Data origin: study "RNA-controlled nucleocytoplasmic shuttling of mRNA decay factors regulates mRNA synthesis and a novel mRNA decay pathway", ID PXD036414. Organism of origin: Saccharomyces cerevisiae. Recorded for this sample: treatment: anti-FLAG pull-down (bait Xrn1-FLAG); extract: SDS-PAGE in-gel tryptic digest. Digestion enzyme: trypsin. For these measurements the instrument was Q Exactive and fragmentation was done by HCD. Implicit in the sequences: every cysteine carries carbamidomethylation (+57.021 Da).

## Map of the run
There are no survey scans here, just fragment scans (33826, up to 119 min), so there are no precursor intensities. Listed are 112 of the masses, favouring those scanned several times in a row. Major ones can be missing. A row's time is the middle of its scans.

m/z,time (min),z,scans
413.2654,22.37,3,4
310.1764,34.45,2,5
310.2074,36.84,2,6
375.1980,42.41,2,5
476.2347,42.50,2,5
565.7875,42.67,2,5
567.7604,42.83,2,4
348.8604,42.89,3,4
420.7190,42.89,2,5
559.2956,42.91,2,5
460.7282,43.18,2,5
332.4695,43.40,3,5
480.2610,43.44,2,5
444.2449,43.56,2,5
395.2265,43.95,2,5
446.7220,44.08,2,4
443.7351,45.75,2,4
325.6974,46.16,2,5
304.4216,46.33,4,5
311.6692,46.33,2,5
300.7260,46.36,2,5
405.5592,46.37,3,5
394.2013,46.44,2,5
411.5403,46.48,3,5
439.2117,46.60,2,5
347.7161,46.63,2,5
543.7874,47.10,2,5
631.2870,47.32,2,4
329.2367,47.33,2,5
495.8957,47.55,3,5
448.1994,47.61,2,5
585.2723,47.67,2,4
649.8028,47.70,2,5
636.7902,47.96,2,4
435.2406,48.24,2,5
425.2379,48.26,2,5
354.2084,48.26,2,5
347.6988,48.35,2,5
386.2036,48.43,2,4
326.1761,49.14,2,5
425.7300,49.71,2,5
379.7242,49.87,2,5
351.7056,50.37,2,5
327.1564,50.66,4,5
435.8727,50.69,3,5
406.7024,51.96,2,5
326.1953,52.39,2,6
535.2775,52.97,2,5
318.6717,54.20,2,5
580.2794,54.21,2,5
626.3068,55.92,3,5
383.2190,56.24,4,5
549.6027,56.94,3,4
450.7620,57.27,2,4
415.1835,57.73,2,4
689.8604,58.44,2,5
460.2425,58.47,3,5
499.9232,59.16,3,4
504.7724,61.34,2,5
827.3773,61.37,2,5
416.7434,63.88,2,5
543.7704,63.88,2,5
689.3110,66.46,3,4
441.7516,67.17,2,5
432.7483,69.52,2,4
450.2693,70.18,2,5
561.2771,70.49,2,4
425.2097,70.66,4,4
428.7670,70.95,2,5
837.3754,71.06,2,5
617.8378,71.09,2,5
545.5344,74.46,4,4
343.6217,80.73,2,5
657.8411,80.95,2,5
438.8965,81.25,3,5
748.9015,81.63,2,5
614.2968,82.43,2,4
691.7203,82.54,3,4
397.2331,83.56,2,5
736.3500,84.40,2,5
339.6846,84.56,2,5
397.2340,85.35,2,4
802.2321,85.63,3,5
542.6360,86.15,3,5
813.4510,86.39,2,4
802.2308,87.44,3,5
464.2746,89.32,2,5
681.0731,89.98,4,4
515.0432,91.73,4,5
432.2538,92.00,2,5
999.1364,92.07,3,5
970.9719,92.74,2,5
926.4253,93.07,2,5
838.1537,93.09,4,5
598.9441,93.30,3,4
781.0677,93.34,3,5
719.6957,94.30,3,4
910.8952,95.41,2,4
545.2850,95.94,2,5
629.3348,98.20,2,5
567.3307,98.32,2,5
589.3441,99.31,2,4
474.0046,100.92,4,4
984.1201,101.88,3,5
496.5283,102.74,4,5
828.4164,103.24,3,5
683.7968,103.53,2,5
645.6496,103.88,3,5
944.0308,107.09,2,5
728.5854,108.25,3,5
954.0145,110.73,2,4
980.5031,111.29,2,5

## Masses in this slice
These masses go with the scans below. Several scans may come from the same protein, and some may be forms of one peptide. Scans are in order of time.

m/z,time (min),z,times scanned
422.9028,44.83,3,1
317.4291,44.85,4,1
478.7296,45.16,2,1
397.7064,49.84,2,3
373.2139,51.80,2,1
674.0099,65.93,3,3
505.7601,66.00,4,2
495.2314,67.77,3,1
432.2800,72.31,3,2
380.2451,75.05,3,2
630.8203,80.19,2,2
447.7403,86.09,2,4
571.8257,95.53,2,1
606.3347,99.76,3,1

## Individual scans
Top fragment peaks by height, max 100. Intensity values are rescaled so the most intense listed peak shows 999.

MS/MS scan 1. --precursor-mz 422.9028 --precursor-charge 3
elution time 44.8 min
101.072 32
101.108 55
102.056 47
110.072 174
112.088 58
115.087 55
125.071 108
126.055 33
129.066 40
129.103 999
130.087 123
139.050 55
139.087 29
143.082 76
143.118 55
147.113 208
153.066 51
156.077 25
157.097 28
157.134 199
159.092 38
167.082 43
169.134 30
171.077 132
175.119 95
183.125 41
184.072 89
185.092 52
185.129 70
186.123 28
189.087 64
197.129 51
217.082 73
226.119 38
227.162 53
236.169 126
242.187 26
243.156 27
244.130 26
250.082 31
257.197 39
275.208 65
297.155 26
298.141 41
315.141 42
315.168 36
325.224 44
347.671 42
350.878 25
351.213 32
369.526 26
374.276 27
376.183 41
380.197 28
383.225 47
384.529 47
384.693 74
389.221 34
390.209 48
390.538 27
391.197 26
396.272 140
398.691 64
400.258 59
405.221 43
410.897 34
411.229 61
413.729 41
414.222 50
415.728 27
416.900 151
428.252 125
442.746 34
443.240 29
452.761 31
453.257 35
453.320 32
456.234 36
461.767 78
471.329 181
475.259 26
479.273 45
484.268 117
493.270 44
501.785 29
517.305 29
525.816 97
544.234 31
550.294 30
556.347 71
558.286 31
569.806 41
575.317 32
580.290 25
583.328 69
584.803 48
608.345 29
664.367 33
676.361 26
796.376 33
ID: TDKWQHPVKK (0.99)
Interpreted peaks: 147.113 [y1], 275.208 [y2], 374.276 [y3], 471.329 [y4], 236.169 [y4²⁺], 461.767 [y7²⁺], 525.816 [y8²⁺], 350.878 [y8³⁺], 583.328 [y9²⁺], 389.221 [y9³⁺], 217.082 [b2], 796.376 [b6], 398.691 [b6²⁺], 129.103 [y1-H2O], 130.087 [y1-NH3], 257.197 [y2-H2O], 453.320 [y4-H2O], 453.257 [y7-NH3²⁺], 517.305 [y8-NH3²⁺], 189.087 [a2], 416.900 [precursor-H2O³⁺], 325.224 [internal PVK], 443.240 [internal KWQ], 101.072 [immonium Q], 101.108 [immonium K], 110.072 [immonium H], 159.092 [immonium W], 351.213 [y8³⁺ M+1]

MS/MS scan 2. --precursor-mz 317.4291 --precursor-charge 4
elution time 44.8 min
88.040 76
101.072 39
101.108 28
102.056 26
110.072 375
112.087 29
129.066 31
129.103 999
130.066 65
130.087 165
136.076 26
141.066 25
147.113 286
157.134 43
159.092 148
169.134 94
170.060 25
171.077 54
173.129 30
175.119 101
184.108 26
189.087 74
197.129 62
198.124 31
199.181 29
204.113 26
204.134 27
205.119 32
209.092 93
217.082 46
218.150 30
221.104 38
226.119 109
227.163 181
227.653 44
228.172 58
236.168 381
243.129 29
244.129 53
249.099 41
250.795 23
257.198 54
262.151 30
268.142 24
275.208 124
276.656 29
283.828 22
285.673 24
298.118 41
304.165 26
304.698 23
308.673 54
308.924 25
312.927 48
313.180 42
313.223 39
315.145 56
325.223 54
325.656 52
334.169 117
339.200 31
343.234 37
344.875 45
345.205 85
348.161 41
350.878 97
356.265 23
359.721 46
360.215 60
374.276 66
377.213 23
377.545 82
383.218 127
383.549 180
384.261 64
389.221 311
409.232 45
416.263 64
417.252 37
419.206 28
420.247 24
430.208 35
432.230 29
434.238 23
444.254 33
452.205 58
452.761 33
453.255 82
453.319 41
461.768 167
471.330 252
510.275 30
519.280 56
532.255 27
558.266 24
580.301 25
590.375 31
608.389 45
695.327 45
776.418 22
Same neutral mass as scan 1, in a different charge state and at about the same time. The peaks in common include that scan's y1, y2, y3, y4, y4²⁺, y7²⁺, y8³⁺ and y9³⁺.
ID: TDKWQHPVKK (0.99)
Interpreted peaks: 147.113 [y1], 275.208 [y2], 374.276 [y3], 471.330 [y4], 236.168 [y4²⁺], 608.389 [y5], 304.698 [y5²⁺], 461.768 [y7²⁺], 350.878 [y8³⁺], 389.221 [y9³⁺], 217.082 [b2], 129.103 [y1-H2O], 130.087 [y1-NH3], 257.198 [y2-H2O], 356.265 [y3-H2O], 453.319 [y4-H2O], 227.653 [y4-NH3²⁺], 360.215 [y6-NH3²⁺], 453.255 [y7-NH3²⁺], 189.087 [a2], 312.927 [precursor-H2O⁴⁺], 325.223 [internal PVK], 430.208 [internal DKW], 452.205 [internal WQH], 558.266 [internal DKWQ], 580.301 [internal KWQH], 88.040 [immonium D], 101.072 [immonium Q], 101.108 [immonium K], 110.072 [immonium H], 159.092 [immonium W], 313.180 [precursor-H2O⁴⁺ M+1]

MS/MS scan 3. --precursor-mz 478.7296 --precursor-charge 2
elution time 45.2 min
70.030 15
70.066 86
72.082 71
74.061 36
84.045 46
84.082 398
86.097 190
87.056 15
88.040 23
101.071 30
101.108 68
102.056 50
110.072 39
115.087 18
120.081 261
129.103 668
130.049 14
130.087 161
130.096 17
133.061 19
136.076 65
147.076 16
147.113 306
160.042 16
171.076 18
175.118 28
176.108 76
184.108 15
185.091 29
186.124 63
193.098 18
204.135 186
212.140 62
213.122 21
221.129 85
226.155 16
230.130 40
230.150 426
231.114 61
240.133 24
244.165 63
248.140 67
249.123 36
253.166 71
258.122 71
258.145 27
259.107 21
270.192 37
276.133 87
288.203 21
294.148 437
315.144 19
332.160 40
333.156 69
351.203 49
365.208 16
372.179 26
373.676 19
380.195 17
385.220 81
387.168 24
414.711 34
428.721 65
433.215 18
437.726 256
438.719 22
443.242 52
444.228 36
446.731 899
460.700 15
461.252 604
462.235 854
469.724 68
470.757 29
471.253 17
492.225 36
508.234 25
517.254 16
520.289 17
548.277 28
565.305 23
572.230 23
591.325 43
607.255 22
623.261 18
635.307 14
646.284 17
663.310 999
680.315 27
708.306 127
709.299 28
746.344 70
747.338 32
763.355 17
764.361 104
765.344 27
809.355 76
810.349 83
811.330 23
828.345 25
ID: IRDYDM(+15.99)K (0.98)
Interpreted peaks: 147.113 [y1], 294.148 [y2], 572.230 [y4], 270.192 [b2], 385.220 [b3], 548.277 [b4], 663.310 [b5], 332.160 [b5²⁺], 810.349 [b6], 129.103 [y1-H2O], 130.087 [y1-NH3], 230.150 [y2-CH4SO], 253.166 [b2-NH3], 646.284 [b5-NH3], 746.344 [b6-CH4SO], 520.289 [a4], 446.731 [precursor-CH4SO²⁺], 469.724 [precursor-H2O²⁺], 84.082 [immonium K-NH3], 86.097 [immonium L/I], 88.040 [immonium D], 101.108 [immonium K], 136.076 [immonium Y]

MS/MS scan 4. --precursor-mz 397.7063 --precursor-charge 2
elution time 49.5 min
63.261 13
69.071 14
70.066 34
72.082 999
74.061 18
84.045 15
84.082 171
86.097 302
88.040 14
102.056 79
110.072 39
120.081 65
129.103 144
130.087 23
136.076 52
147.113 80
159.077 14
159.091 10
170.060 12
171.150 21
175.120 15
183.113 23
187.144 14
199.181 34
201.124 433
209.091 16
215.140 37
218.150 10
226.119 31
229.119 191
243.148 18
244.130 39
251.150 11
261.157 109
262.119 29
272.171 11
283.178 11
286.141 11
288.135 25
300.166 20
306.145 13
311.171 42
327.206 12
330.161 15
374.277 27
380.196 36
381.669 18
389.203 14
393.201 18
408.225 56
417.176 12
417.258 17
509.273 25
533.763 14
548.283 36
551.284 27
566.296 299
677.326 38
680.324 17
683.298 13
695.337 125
ID: VEGTFNK (0.99)
Interpreted peaks: 147.113 [y1], 261.157 [y2], 408.225 [y3], 509.273 [y4], 566.296 [y5], 695.337 [y6], 229.119 [b2], 286.141 [b3], 129.103 [y1-H2O], 130.087 [y1-NH3], 243.148 [y2-H2O], 244.130 [y2-NH3], 548.283 [y5-H2O], 677.326 [y6-H2O], 201.124 [a2], 159.077 [internal GT], 262.119 [internal FN], 288.135 [internal GTF-H2O], 306.145 [internal GTF], 72.082 [immonium V], 74.061 [immonium T], 84.045 [immonium E-H2O], 84.082 [immonium K-NH3], 102.056 [immonium E], 120.081 [immonium F]

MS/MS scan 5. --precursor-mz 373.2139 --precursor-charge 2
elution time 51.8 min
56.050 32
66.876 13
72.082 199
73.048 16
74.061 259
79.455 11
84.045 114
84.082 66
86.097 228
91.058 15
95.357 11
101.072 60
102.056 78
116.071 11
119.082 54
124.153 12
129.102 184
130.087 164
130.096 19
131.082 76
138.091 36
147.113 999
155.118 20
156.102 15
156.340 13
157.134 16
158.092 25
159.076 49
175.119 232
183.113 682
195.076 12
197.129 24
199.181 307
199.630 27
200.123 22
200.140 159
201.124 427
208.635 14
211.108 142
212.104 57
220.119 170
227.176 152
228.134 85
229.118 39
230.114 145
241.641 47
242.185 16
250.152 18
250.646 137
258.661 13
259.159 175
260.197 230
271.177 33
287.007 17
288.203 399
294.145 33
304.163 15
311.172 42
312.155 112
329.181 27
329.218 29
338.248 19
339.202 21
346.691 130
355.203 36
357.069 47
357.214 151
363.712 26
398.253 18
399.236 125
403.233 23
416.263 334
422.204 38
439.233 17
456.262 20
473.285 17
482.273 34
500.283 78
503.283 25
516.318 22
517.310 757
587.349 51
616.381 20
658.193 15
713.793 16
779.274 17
ID: SAALVER (0.90)
Interpreted peaks: 175.119 [y1], 304.163 [y2], 403.233 [y3], 516.318 [y4], 258.661 [y4²⁺], 587.349 [y5], 159.076 [b2], 230.114 [b3], 158.092 [y1-NH3], 212.104 [b3-H2O], 131.082 [a2], 72.082 [immonium V], 84.045 [immonium E-H2O], 86.097 [immonium L/I], 102.056 [immonium E]

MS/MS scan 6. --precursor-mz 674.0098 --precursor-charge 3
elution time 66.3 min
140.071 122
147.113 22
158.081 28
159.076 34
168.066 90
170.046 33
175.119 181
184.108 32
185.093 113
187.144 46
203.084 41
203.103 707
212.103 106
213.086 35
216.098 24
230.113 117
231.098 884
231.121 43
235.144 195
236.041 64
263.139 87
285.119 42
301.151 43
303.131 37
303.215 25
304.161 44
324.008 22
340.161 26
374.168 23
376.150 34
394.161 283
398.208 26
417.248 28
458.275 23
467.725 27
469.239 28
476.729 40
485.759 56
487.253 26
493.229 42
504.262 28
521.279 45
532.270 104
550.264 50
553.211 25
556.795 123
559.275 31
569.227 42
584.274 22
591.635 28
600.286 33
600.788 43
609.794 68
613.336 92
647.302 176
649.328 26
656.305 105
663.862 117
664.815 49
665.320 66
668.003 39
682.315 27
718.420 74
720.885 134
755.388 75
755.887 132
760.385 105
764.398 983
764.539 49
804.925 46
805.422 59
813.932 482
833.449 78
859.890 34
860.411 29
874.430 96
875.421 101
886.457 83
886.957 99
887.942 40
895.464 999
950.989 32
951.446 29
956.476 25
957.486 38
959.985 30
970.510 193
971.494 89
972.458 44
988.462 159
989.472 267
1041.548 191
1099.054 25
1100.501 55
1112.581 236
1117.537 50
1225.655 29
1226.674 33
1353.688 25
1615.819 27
ID: TEYVSNTIAAHDNTSLKR (0.99)
Interpreted peaks: 175.119 [y1], 303.215 [y2], 718.420 [y6], 833.449 [y7], 970.510 [y8], 485.759 [y8²⁺], 1041.548 [y9], 521.279 [y9²⁺], 1112.581 [y10], 556.795 [y10²⁺], 613.336 [y11²⁺], 663.862 [y12²⁺], 720.885 [y13²⁺], 764.398 [y14²⁺], 813.932 [y15²⁺], 895.464 [y16²⁺], 959.985 [y17²⁺], 231.098 [b2], 394.161 [b3], 493.229 [b4], 755.388 [y14-H2O²⁺], 755.887 [y14-NH3²⁺], 804.925 [y15-H2O²⁺], 805.422 [y15-NH3²⁺], 886.457 [y16-H2O²⁺], 886.957 [y16-NH3²⁺], 950.989 [y17-H2O²⁺], 213.086 [b2-H2O], 376.150 [b3-H2O], 203.103 [a2], 668.003 [precursor-H2O³⁺], 216.098 [internal NT], 235.144 [internal YV-CO], 263.139 [internal YV], 285.119 [internal SNT-H2O], 301.151 [internal VSN], 303.131 [internal SNT]

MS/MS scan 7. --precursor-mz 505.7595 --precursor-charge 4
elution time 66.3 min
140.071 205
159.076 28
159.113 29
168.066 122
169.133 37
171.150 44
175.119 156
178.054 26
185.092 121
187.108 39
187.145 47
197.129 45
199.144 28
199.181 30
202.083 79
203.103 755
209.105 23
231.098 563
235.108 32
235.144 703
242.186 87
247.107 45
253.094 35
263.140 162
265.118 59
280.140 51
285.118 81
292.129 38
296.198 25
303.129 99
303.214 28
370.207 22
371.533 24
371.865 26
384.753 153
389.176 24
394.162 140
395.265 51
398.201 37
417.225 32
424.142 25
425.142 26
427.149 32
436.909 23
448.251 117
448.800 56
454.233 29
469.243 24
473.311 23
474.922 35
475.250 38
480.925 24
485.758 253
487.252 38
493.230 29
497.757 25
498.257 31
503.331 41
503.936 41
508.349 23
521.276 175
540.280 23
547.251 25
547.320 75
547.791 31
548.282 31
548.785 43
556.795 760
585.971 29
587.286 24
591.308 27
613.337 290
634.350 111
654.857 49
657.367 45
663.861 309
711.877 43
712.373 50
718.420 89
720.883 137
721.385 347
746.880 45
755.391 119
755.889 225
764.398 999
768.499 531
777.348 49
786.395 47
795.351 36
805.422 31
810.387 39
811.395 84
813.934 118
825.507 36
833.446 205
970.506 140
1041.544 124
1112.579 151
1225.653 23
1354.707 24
Same neutral mass as scan 6, at another charge and at about the same time. Recurring here: scan 6's y9²⁺, y10, y10²⁺, y11²⁺, y12²⁺, y13²⁺, y14²⁺ and y15²⁺.
ID: TEYVSNTIAAHDNTSLKR (0.99)
Interpreted peaks: 175.119 [y1], 303.214 [y2], 503.331 [y4], 718.420 [y6], 833.446 [y7], 417.225 [y7²⁺], 970.506 [y8], 485.758 [y8²⁺], 1041.544 [y9], 521.276 [y9²⁺], 1112.579 [y10], 556.795 [y10²⁺], 371.533 [y10³⁺], 613.337 [y11²⁺], 663.861 [y12²⁺], 720.883 [y13²⁺], 480.925 [y13³⁺], 764.398 [y14²⁺], 813.934 [y15²⁺], 231.098 [b2], 394.162 [b3], 493.230 [b4], 795.351 [b7], 547.791 [y10-H2O²⁺], 548.282 [y10-NH3²⁺], 654.857 [y12-H2O²⁺], 711.877 [y13-H2O²⁺], 712.373 [y13-NH3²⁺], 755.391 [y14-H2O²⁺], 755.889 [y14-NH3²⁺], 805.422 [y15-NH3²⁺], 777.348 [b7-H2O], 203.103 [a2], 159.113 [internal VS-CO], 187.108 [internal VS], 202.083 [internal SN], 209.105 [internal AH], 235.144 [internal YV-CO], 242.186 [internal LK], 253.094 [internal HD], 263.140 [internal YV], 280.140 [internal AAH], 285.118 [internal SNT-H2O], 303.129 [internal SNT], 371.865 [y10³⁺ M+1]

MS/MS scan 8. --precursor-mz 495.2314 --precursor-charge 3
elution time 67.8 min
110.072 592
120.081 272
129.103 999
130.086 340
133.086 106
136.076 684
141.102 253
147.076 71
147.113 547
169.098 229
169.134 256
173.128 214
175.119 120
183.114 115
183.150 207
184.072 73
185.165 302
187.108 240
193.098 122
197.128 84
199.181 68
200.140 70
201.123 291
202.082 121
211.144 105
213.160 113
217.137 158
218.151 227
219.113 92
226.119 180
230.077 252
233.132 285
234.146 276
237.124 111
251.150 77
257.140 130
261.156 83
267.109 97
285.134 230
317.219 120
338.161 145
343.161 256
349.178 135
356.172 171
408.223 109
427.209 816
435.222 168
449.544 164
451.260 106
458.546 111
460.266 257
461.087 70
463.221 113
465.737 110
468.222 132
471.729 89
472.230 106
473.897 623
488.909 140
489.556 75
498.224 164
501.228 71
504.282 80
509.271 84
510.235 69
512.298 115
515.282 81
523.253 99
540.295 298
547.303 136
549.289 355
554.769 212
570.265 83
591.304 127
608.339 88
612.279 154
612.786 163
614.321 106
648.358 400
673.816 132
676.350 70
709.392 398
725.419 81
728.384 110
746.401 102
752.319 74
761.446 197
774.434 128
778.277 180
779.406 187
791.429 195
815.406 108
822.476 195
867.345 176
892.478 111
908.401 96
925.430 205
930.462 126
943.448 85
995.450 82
ID: M(+15.99)IDIKDNDDFNK (0.90)
Interpreted peaks: 147.113 [y1], 261.156 [y2], 408.223 [y3], 523.253 [y4], 752.319 [y6], 867.345 [y7], 995.450 [y8], 498.224 [y8²⁺], 554.769 [y9²⁺], 612.279 [y10²⁺], 129.103 [y1-H2O], 130.086 [y1-NH3], 197.128 [b2-CH4SO], 233.132 [a2], 473.897 [precursor-CH4SO³⁺], 489.556 [precursor-NH3³⁺], 120.081 [immonium F], 612.786 [y10²⁺ M+1]

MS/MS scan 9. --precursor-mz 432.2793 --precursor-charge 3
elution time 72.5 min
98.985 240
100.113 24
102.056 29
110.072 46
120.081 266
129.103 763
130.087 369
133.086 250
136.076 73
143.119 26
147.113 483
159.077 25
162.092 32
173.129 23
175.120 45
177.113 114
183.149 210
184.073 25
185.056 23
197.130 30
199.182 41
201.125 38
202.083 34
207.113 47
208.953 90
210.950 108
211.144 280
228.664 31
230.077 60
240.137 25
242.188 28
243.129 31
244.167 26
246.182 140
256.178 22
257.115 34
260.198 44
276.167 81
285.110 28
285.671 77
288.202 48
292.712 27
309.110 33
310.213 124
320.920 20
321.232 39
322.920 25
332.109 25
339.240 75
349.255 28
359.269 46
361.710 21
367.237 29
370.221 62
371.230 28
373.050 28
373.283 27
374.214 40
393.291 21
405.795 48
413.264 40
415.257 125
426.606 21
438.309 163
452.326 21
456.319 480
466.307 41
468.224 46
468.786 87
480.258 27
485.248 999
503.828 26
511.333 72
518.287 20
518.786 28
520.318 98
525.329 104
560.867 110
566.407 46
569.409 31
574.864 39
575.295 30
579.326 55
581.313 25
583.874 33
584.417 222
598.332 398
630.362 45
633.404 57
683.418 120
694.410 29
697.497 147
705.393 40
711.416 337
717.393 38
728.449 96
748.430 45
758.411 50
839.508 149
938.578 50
ID: RVNDIIKPLVK (0.99)
Interpreted peaks: 147.113 [y1], 246.182 [y2], 359.269 [y3], 456.319 [y4], 228.664 [y4²⁺], 584.417 [y5], 292.712 [y5²⁺], 697.497 [y6], 349.255 [y6²⁺], 405.795 [y7²⁺], 256.178 [b2], 370.221 [b3], 485.248 [b4], 243.129 [b4²⁺], 598.332 [b5], 711.416 [b6], 839.508 [b7], 468.786 [b8²⁺], 525.329 [b9²⁺], 574.864 [b10²⁺], 129.103 [y1-H2O], 130.087 [y1-NH3], 438.309 [y4-H2O], 560.867 [y10-H2O²⁺], 468.224 [b4-NH3], 581.313 [b5-NH3], 683.418 [a6], 426.606 [precursor-NH3³⁺], 183.149 [internal PL-CO], 202.083 [internal ND-CO], 211.144 [internal PL], 230.077 [internal ND], 242.188 [internal IK], 310.213 [internal PLV], 339.240 [internal IKP], 452.326 [internal IIKP]

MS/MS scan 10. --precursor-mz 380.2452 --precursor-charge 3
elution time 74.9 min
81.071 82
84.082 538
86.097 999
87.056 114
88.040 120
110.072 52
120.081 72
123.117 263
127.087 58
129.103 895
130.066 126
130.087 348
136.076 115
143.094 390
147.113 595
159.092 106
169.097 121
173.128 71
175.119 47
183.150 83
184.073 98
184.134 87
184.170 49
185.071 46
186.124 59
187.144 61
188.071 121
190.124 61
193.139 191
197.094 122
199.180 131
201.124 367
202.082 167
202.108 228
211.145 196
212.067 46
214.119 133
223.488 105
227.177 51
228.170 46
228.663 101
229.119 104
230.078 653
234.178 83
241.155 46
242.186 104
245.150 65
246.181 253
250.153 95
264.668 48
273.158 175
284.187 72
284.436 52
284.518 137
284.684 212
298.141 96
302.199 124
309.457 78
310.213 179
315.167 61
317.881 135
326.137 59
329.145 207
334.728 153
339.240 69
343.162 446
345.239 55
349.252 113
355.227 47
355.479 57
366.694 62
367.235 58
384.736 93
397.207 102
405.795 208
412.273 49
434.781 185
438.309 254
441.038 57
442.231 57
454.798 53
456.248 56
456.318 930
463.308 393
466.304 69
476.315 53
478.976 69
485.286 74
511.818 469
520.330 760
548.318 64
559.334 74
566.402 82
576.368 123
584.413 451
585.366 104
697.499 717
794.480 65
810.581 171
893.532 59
Against scan 9, this peptide measures about 156.10 Da lighter. Shared peaks include scan 9's y1, y2, y4, y4²⁺, y5, y6, y6²⁺ and y7²⁺. Shifted by that mass: scan 9's b3 to 214.119 (b2 here), b4 to 329.145 (b3 here), b5 to 442.231 (b4 here).
ID: VNDIIKPLVK (0.99)
Interpreted peaks: 147.113 [y1], 246.181 [y2], 456.318 [y4], 228.663 [y4²⁺], 584.413 [y5], 697.499 [y6], 349.252 [y6²⁺], 810.581 [y7], 405.795 [y7²⁺], 463.308 [y8²⁺], 520.330 [y9²⁺], 214.119 [b2], 329.145 [b3], 442.231 [b4], 129.103 [y1-H2O], 130.087 [y1-NH3], 228.170 [y2-H2O], 438.309 [y4-H2O], 454.798 [y8-NH3²⁺], 511.818 [y9-NH3²⁺], 197.094 [b2-NH3], 186.124 [a2], 183.150 [internal PL-CO], 199.180 [internal II-CO], 201.124 [internal DI-CO], 202.082 [internal ND-CO], 211.145 [internal PL], 227.177 [internal II], 229.119 [internal DI], 230.078 [internal ND], 242.186 [internal IK], 310.213 [internal PLV], 339.240 [internal IKP], 343.162 [internal NDI], 456.248 [internal NDII], 84.082 [immonium K-NH3], 86.097 [immonium L/I], 87.056 [immonium N], 88.040 [immonium D]

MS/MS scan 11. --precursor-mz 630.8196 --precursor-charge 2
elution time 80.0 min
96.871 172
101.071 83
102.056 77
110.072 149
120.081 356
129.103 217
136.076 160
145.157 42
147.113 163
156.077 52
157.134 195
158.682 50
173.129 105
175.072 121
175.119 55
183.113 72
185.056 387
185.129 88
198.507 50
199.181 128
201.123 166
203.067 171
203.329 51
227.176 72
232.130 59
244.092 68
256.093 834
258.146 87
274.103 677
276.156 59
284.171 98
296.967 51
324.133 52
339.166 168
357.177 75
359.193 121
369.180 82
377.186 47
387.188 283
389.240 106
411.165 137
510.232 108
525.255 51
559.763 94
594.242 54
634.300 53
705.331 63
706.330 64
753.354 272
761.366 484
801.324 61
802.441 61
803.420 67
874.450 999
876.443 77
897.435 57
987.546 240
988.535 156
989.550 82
ID: DSAILENELEK (0.99)
Interpreted peaks: 147.113 [y1], 276.156 [y2], 389.240 [y3], 761.366 [y6], 874.450 [y7], 987.546 [y8], 203.067 [b2], 274.103 [b3], 387.188 [b4], 129.103 [y1-H2O], 258.146 [y2-H2O], 185.056 [b2-H2O], 256.093 [b3-H2O], 369.180 [b4-H2O], 175.072 [a2], 359.193 [a4], 157.134 [internal AI-CO], 185.129 [internal AI], 199.181 [internal IL-CO], 227.176 [internal IL], 244.092 [internal EN], 339.166 [internal LEN-H2O], 357.177 [internal LEN], 102.056 [immonium E]

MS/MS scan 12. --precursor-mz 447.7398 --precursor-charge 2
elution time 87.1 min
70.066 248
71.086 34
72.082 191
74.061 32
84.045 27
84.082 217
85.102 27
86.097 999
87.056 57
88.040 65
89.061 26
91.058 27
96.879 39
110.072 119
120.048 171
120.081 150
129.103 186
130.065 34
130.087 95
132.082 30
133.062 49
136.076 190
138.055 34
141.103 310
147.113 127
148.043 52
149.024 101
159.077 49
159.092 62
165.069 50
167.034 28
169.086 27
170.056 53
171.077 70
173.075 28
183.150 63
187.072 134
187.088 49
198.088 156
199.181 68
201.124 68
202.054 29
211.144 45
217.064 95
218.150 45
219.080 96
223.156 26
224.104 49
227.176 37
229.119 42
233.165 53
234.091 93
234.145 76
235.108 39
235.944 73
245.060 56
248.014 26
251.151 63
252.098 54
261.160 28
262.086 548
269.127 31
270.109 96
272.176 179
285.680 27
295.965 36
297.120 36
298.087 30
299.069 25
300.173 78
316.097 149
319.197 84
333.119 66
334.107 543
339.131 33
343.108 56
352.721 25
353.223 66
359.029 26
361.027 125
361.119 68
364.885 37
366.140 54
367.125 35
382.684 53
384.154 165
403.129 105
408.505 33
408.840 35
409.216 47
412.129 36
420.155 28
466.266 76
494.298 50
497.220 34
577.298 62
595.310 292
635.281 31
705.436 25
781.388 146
ID: LWEFTAK (0.99)
Interpreted peaks: 147.113 [y1], 218.150 [y2], 319.197 [y3], 466.266 [y4], 595.310 [y5], 781.388 [y6], 300.173 [b2], 129.103 [y1-H2O], 130.087 [y1-NH3], 201.124 [y2-NH3], 577.298 [y5-H2O], 382.684 [y6-NH3²⁺], 272.176 [a2], 74.061 [immonium T], 84.045 [immonium E-H2O], 84.082 [immonium K-NH3], 86.097 [immonium L/I], 120.081 [immonium F], 159.092 [immonium W]

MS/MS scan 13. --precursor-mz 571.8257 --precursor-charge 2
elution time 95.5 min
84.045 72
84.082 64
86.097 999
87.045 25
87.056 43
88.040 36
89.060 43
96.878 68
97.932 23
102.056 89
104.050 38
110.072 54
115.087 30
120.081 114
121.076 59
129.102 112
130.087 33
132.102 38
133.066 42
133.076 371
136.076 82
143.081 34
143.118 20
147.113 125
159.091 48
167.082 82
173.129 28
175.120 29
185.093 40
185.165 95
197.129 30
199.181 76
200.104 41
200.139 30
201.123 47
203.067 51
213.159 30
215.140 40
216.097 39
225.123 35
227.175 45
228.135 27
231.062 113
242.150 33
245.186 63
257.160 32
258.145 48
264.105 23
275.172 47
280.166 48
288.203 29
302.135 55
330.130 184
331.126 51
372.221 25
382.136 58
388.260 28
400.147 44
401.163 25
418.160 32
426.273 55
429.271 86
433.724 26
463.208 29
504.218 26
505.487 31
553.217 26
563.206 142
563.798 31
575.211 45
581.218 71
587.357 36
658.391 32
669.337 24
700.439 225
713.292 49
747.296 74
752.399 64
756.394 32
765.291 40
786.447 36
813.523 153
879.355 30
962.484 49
ID: DDVIAQLIQK (0.99)
Interpreted peaks: 147.113 [y1], 275.172 [y2], 388.260 [y3], 700.439 [y6], 813.523 [y7], 231.062 [b2], 330.130 [b3], 129.102 [y1-H2O], 130.087 [y1-NH3], 257.160 [y2-H2O], 258.145 [y2-NH3], 88.040 [a1], 203.067 [a2], 302.135 [a3], 426.273 [internal IAQL], 84.045 [immonium Q-NH3], 84.082 [immonium K-NH3], 86.097 [immonium L/I]

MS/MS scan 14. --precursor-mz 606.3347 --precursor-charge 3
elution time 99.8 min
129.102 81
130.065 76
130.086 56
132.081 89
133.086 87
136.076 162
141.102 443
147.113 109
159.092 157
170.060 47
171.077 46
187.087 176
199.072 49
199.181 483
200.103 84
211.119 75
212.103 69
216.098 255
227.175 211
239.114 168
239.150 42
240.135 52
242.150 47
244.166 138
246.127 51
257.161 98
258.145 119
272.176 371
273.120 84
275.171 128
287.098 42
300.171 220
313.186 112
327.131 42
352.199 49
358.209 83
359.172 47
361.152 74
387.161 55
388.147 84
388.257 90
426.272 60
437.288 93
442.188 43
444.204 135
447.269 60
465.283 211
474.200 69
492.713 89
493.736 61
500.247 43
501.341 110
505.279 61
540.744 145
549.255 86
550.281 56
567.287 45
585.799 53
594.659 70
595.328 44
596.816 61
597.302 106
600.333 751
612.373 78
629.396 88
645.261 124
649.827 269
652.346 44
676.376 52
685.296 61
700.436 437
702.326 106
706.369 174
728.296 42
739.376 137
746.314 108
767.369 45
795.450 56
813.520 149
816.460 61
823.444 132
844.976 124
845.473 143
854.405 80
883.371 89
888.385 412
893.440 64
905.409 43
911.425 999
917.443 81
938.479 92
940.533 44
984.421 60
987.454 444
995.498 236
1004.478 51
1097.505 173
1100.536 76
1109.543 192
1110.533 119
Against scan 13, the neutral mass is about 674.35 Da heavier. The peaks in common include that scan's y1, y2, y3, y6 and y7. Shifted by that mass: scan 13's b2 to 905.409 (b8 here), b3 to 1004.478 (b9 here).
ID: QGGYLRDDVIAQLIQK (0.99)
Interpreted peaks: 147.113 [y1], 275.171 [y2], 388.257 [y3], 501.341 [y4], 629.396 [y5], 700.436 [y6], 813.520 [y7], 816.460 [y14²⁺], 844.976 [y15²⁺], 905.409 [b8], 1004.478 [b9], 129.102 [y1-H2O], 130.086 [y1-NH3], 257.161 [y2-H2O], 258.145 [y2-NH3], 612.373 [y5-NH3], 888.385 [b8-NH3], 444.204 [b8-H2O²⁺], 987.454 [b9-NH3], 493.736 [b9-H2O²⁺], 1100.536 [b10-NH3], 550.281 [b10-H2O²⁺], 585.799 [b11-H2O²⁺], 649.827 [b12-H2O²⁺], 706.369 [b13-H2O²⁺], 600.333 [precursor-H2O³⁺], 313.186 [internal IAQ], 387.161 [internal RDD], 426.272 [internal IAQL], 500.247 [internal LRDD], 136.076 [immonium Y], 845.473 [y15²⁺ M+1]

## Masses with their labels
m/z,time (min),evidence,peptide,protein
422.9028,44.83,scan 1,TDKWQHPVKK,PAF1
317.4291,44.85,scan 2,TDKWQHPVKK,PAF1
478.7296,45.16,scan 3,IRDYDM(+15.99)K,PAF1
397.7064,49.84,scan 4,VEGTFNK,PAF1
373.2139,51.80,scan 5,SAALVER,NOP9
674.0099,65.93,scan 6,TEYVSNTIAAHDNTSLKR,PAF1
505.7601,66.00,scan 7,TEYVSNTIAAHDNTSLKR,PAF1
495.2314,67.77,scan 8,M(+15.99)IDIKDNDDFNK,NOP9
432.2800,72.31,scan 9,RVNDIIKPLVK,PAF1
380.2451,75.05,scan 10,VNDIIKPLVK,PAF1
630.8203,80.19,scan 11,DSAILENELEK,PAF1
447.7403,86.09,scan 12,LWEFTAK,NOP9
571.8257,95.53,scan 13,DDVIAQLIQK,NOP9
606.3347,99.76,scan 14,QGGYLRDDVIAQLIQK,NOP9

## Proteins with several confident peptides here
- Scans 1, 2, 3, 4, 6, 7, 9, 10 and 11: 7 peptides of RNA polymerase II-associated protein 1 (PAF1, P38351). These scans cover residues 121-138, 161-177, 242-252, 272-278 and 314-324 of its 445 residues.
- Scans 5, 8, 12, 13 and 14: 5 peptides of Nucleolar protein 9 (NOP9, P47077). These scans cover residues 153-159, 239-250, 434-449 and 571-577 of its 666 residues.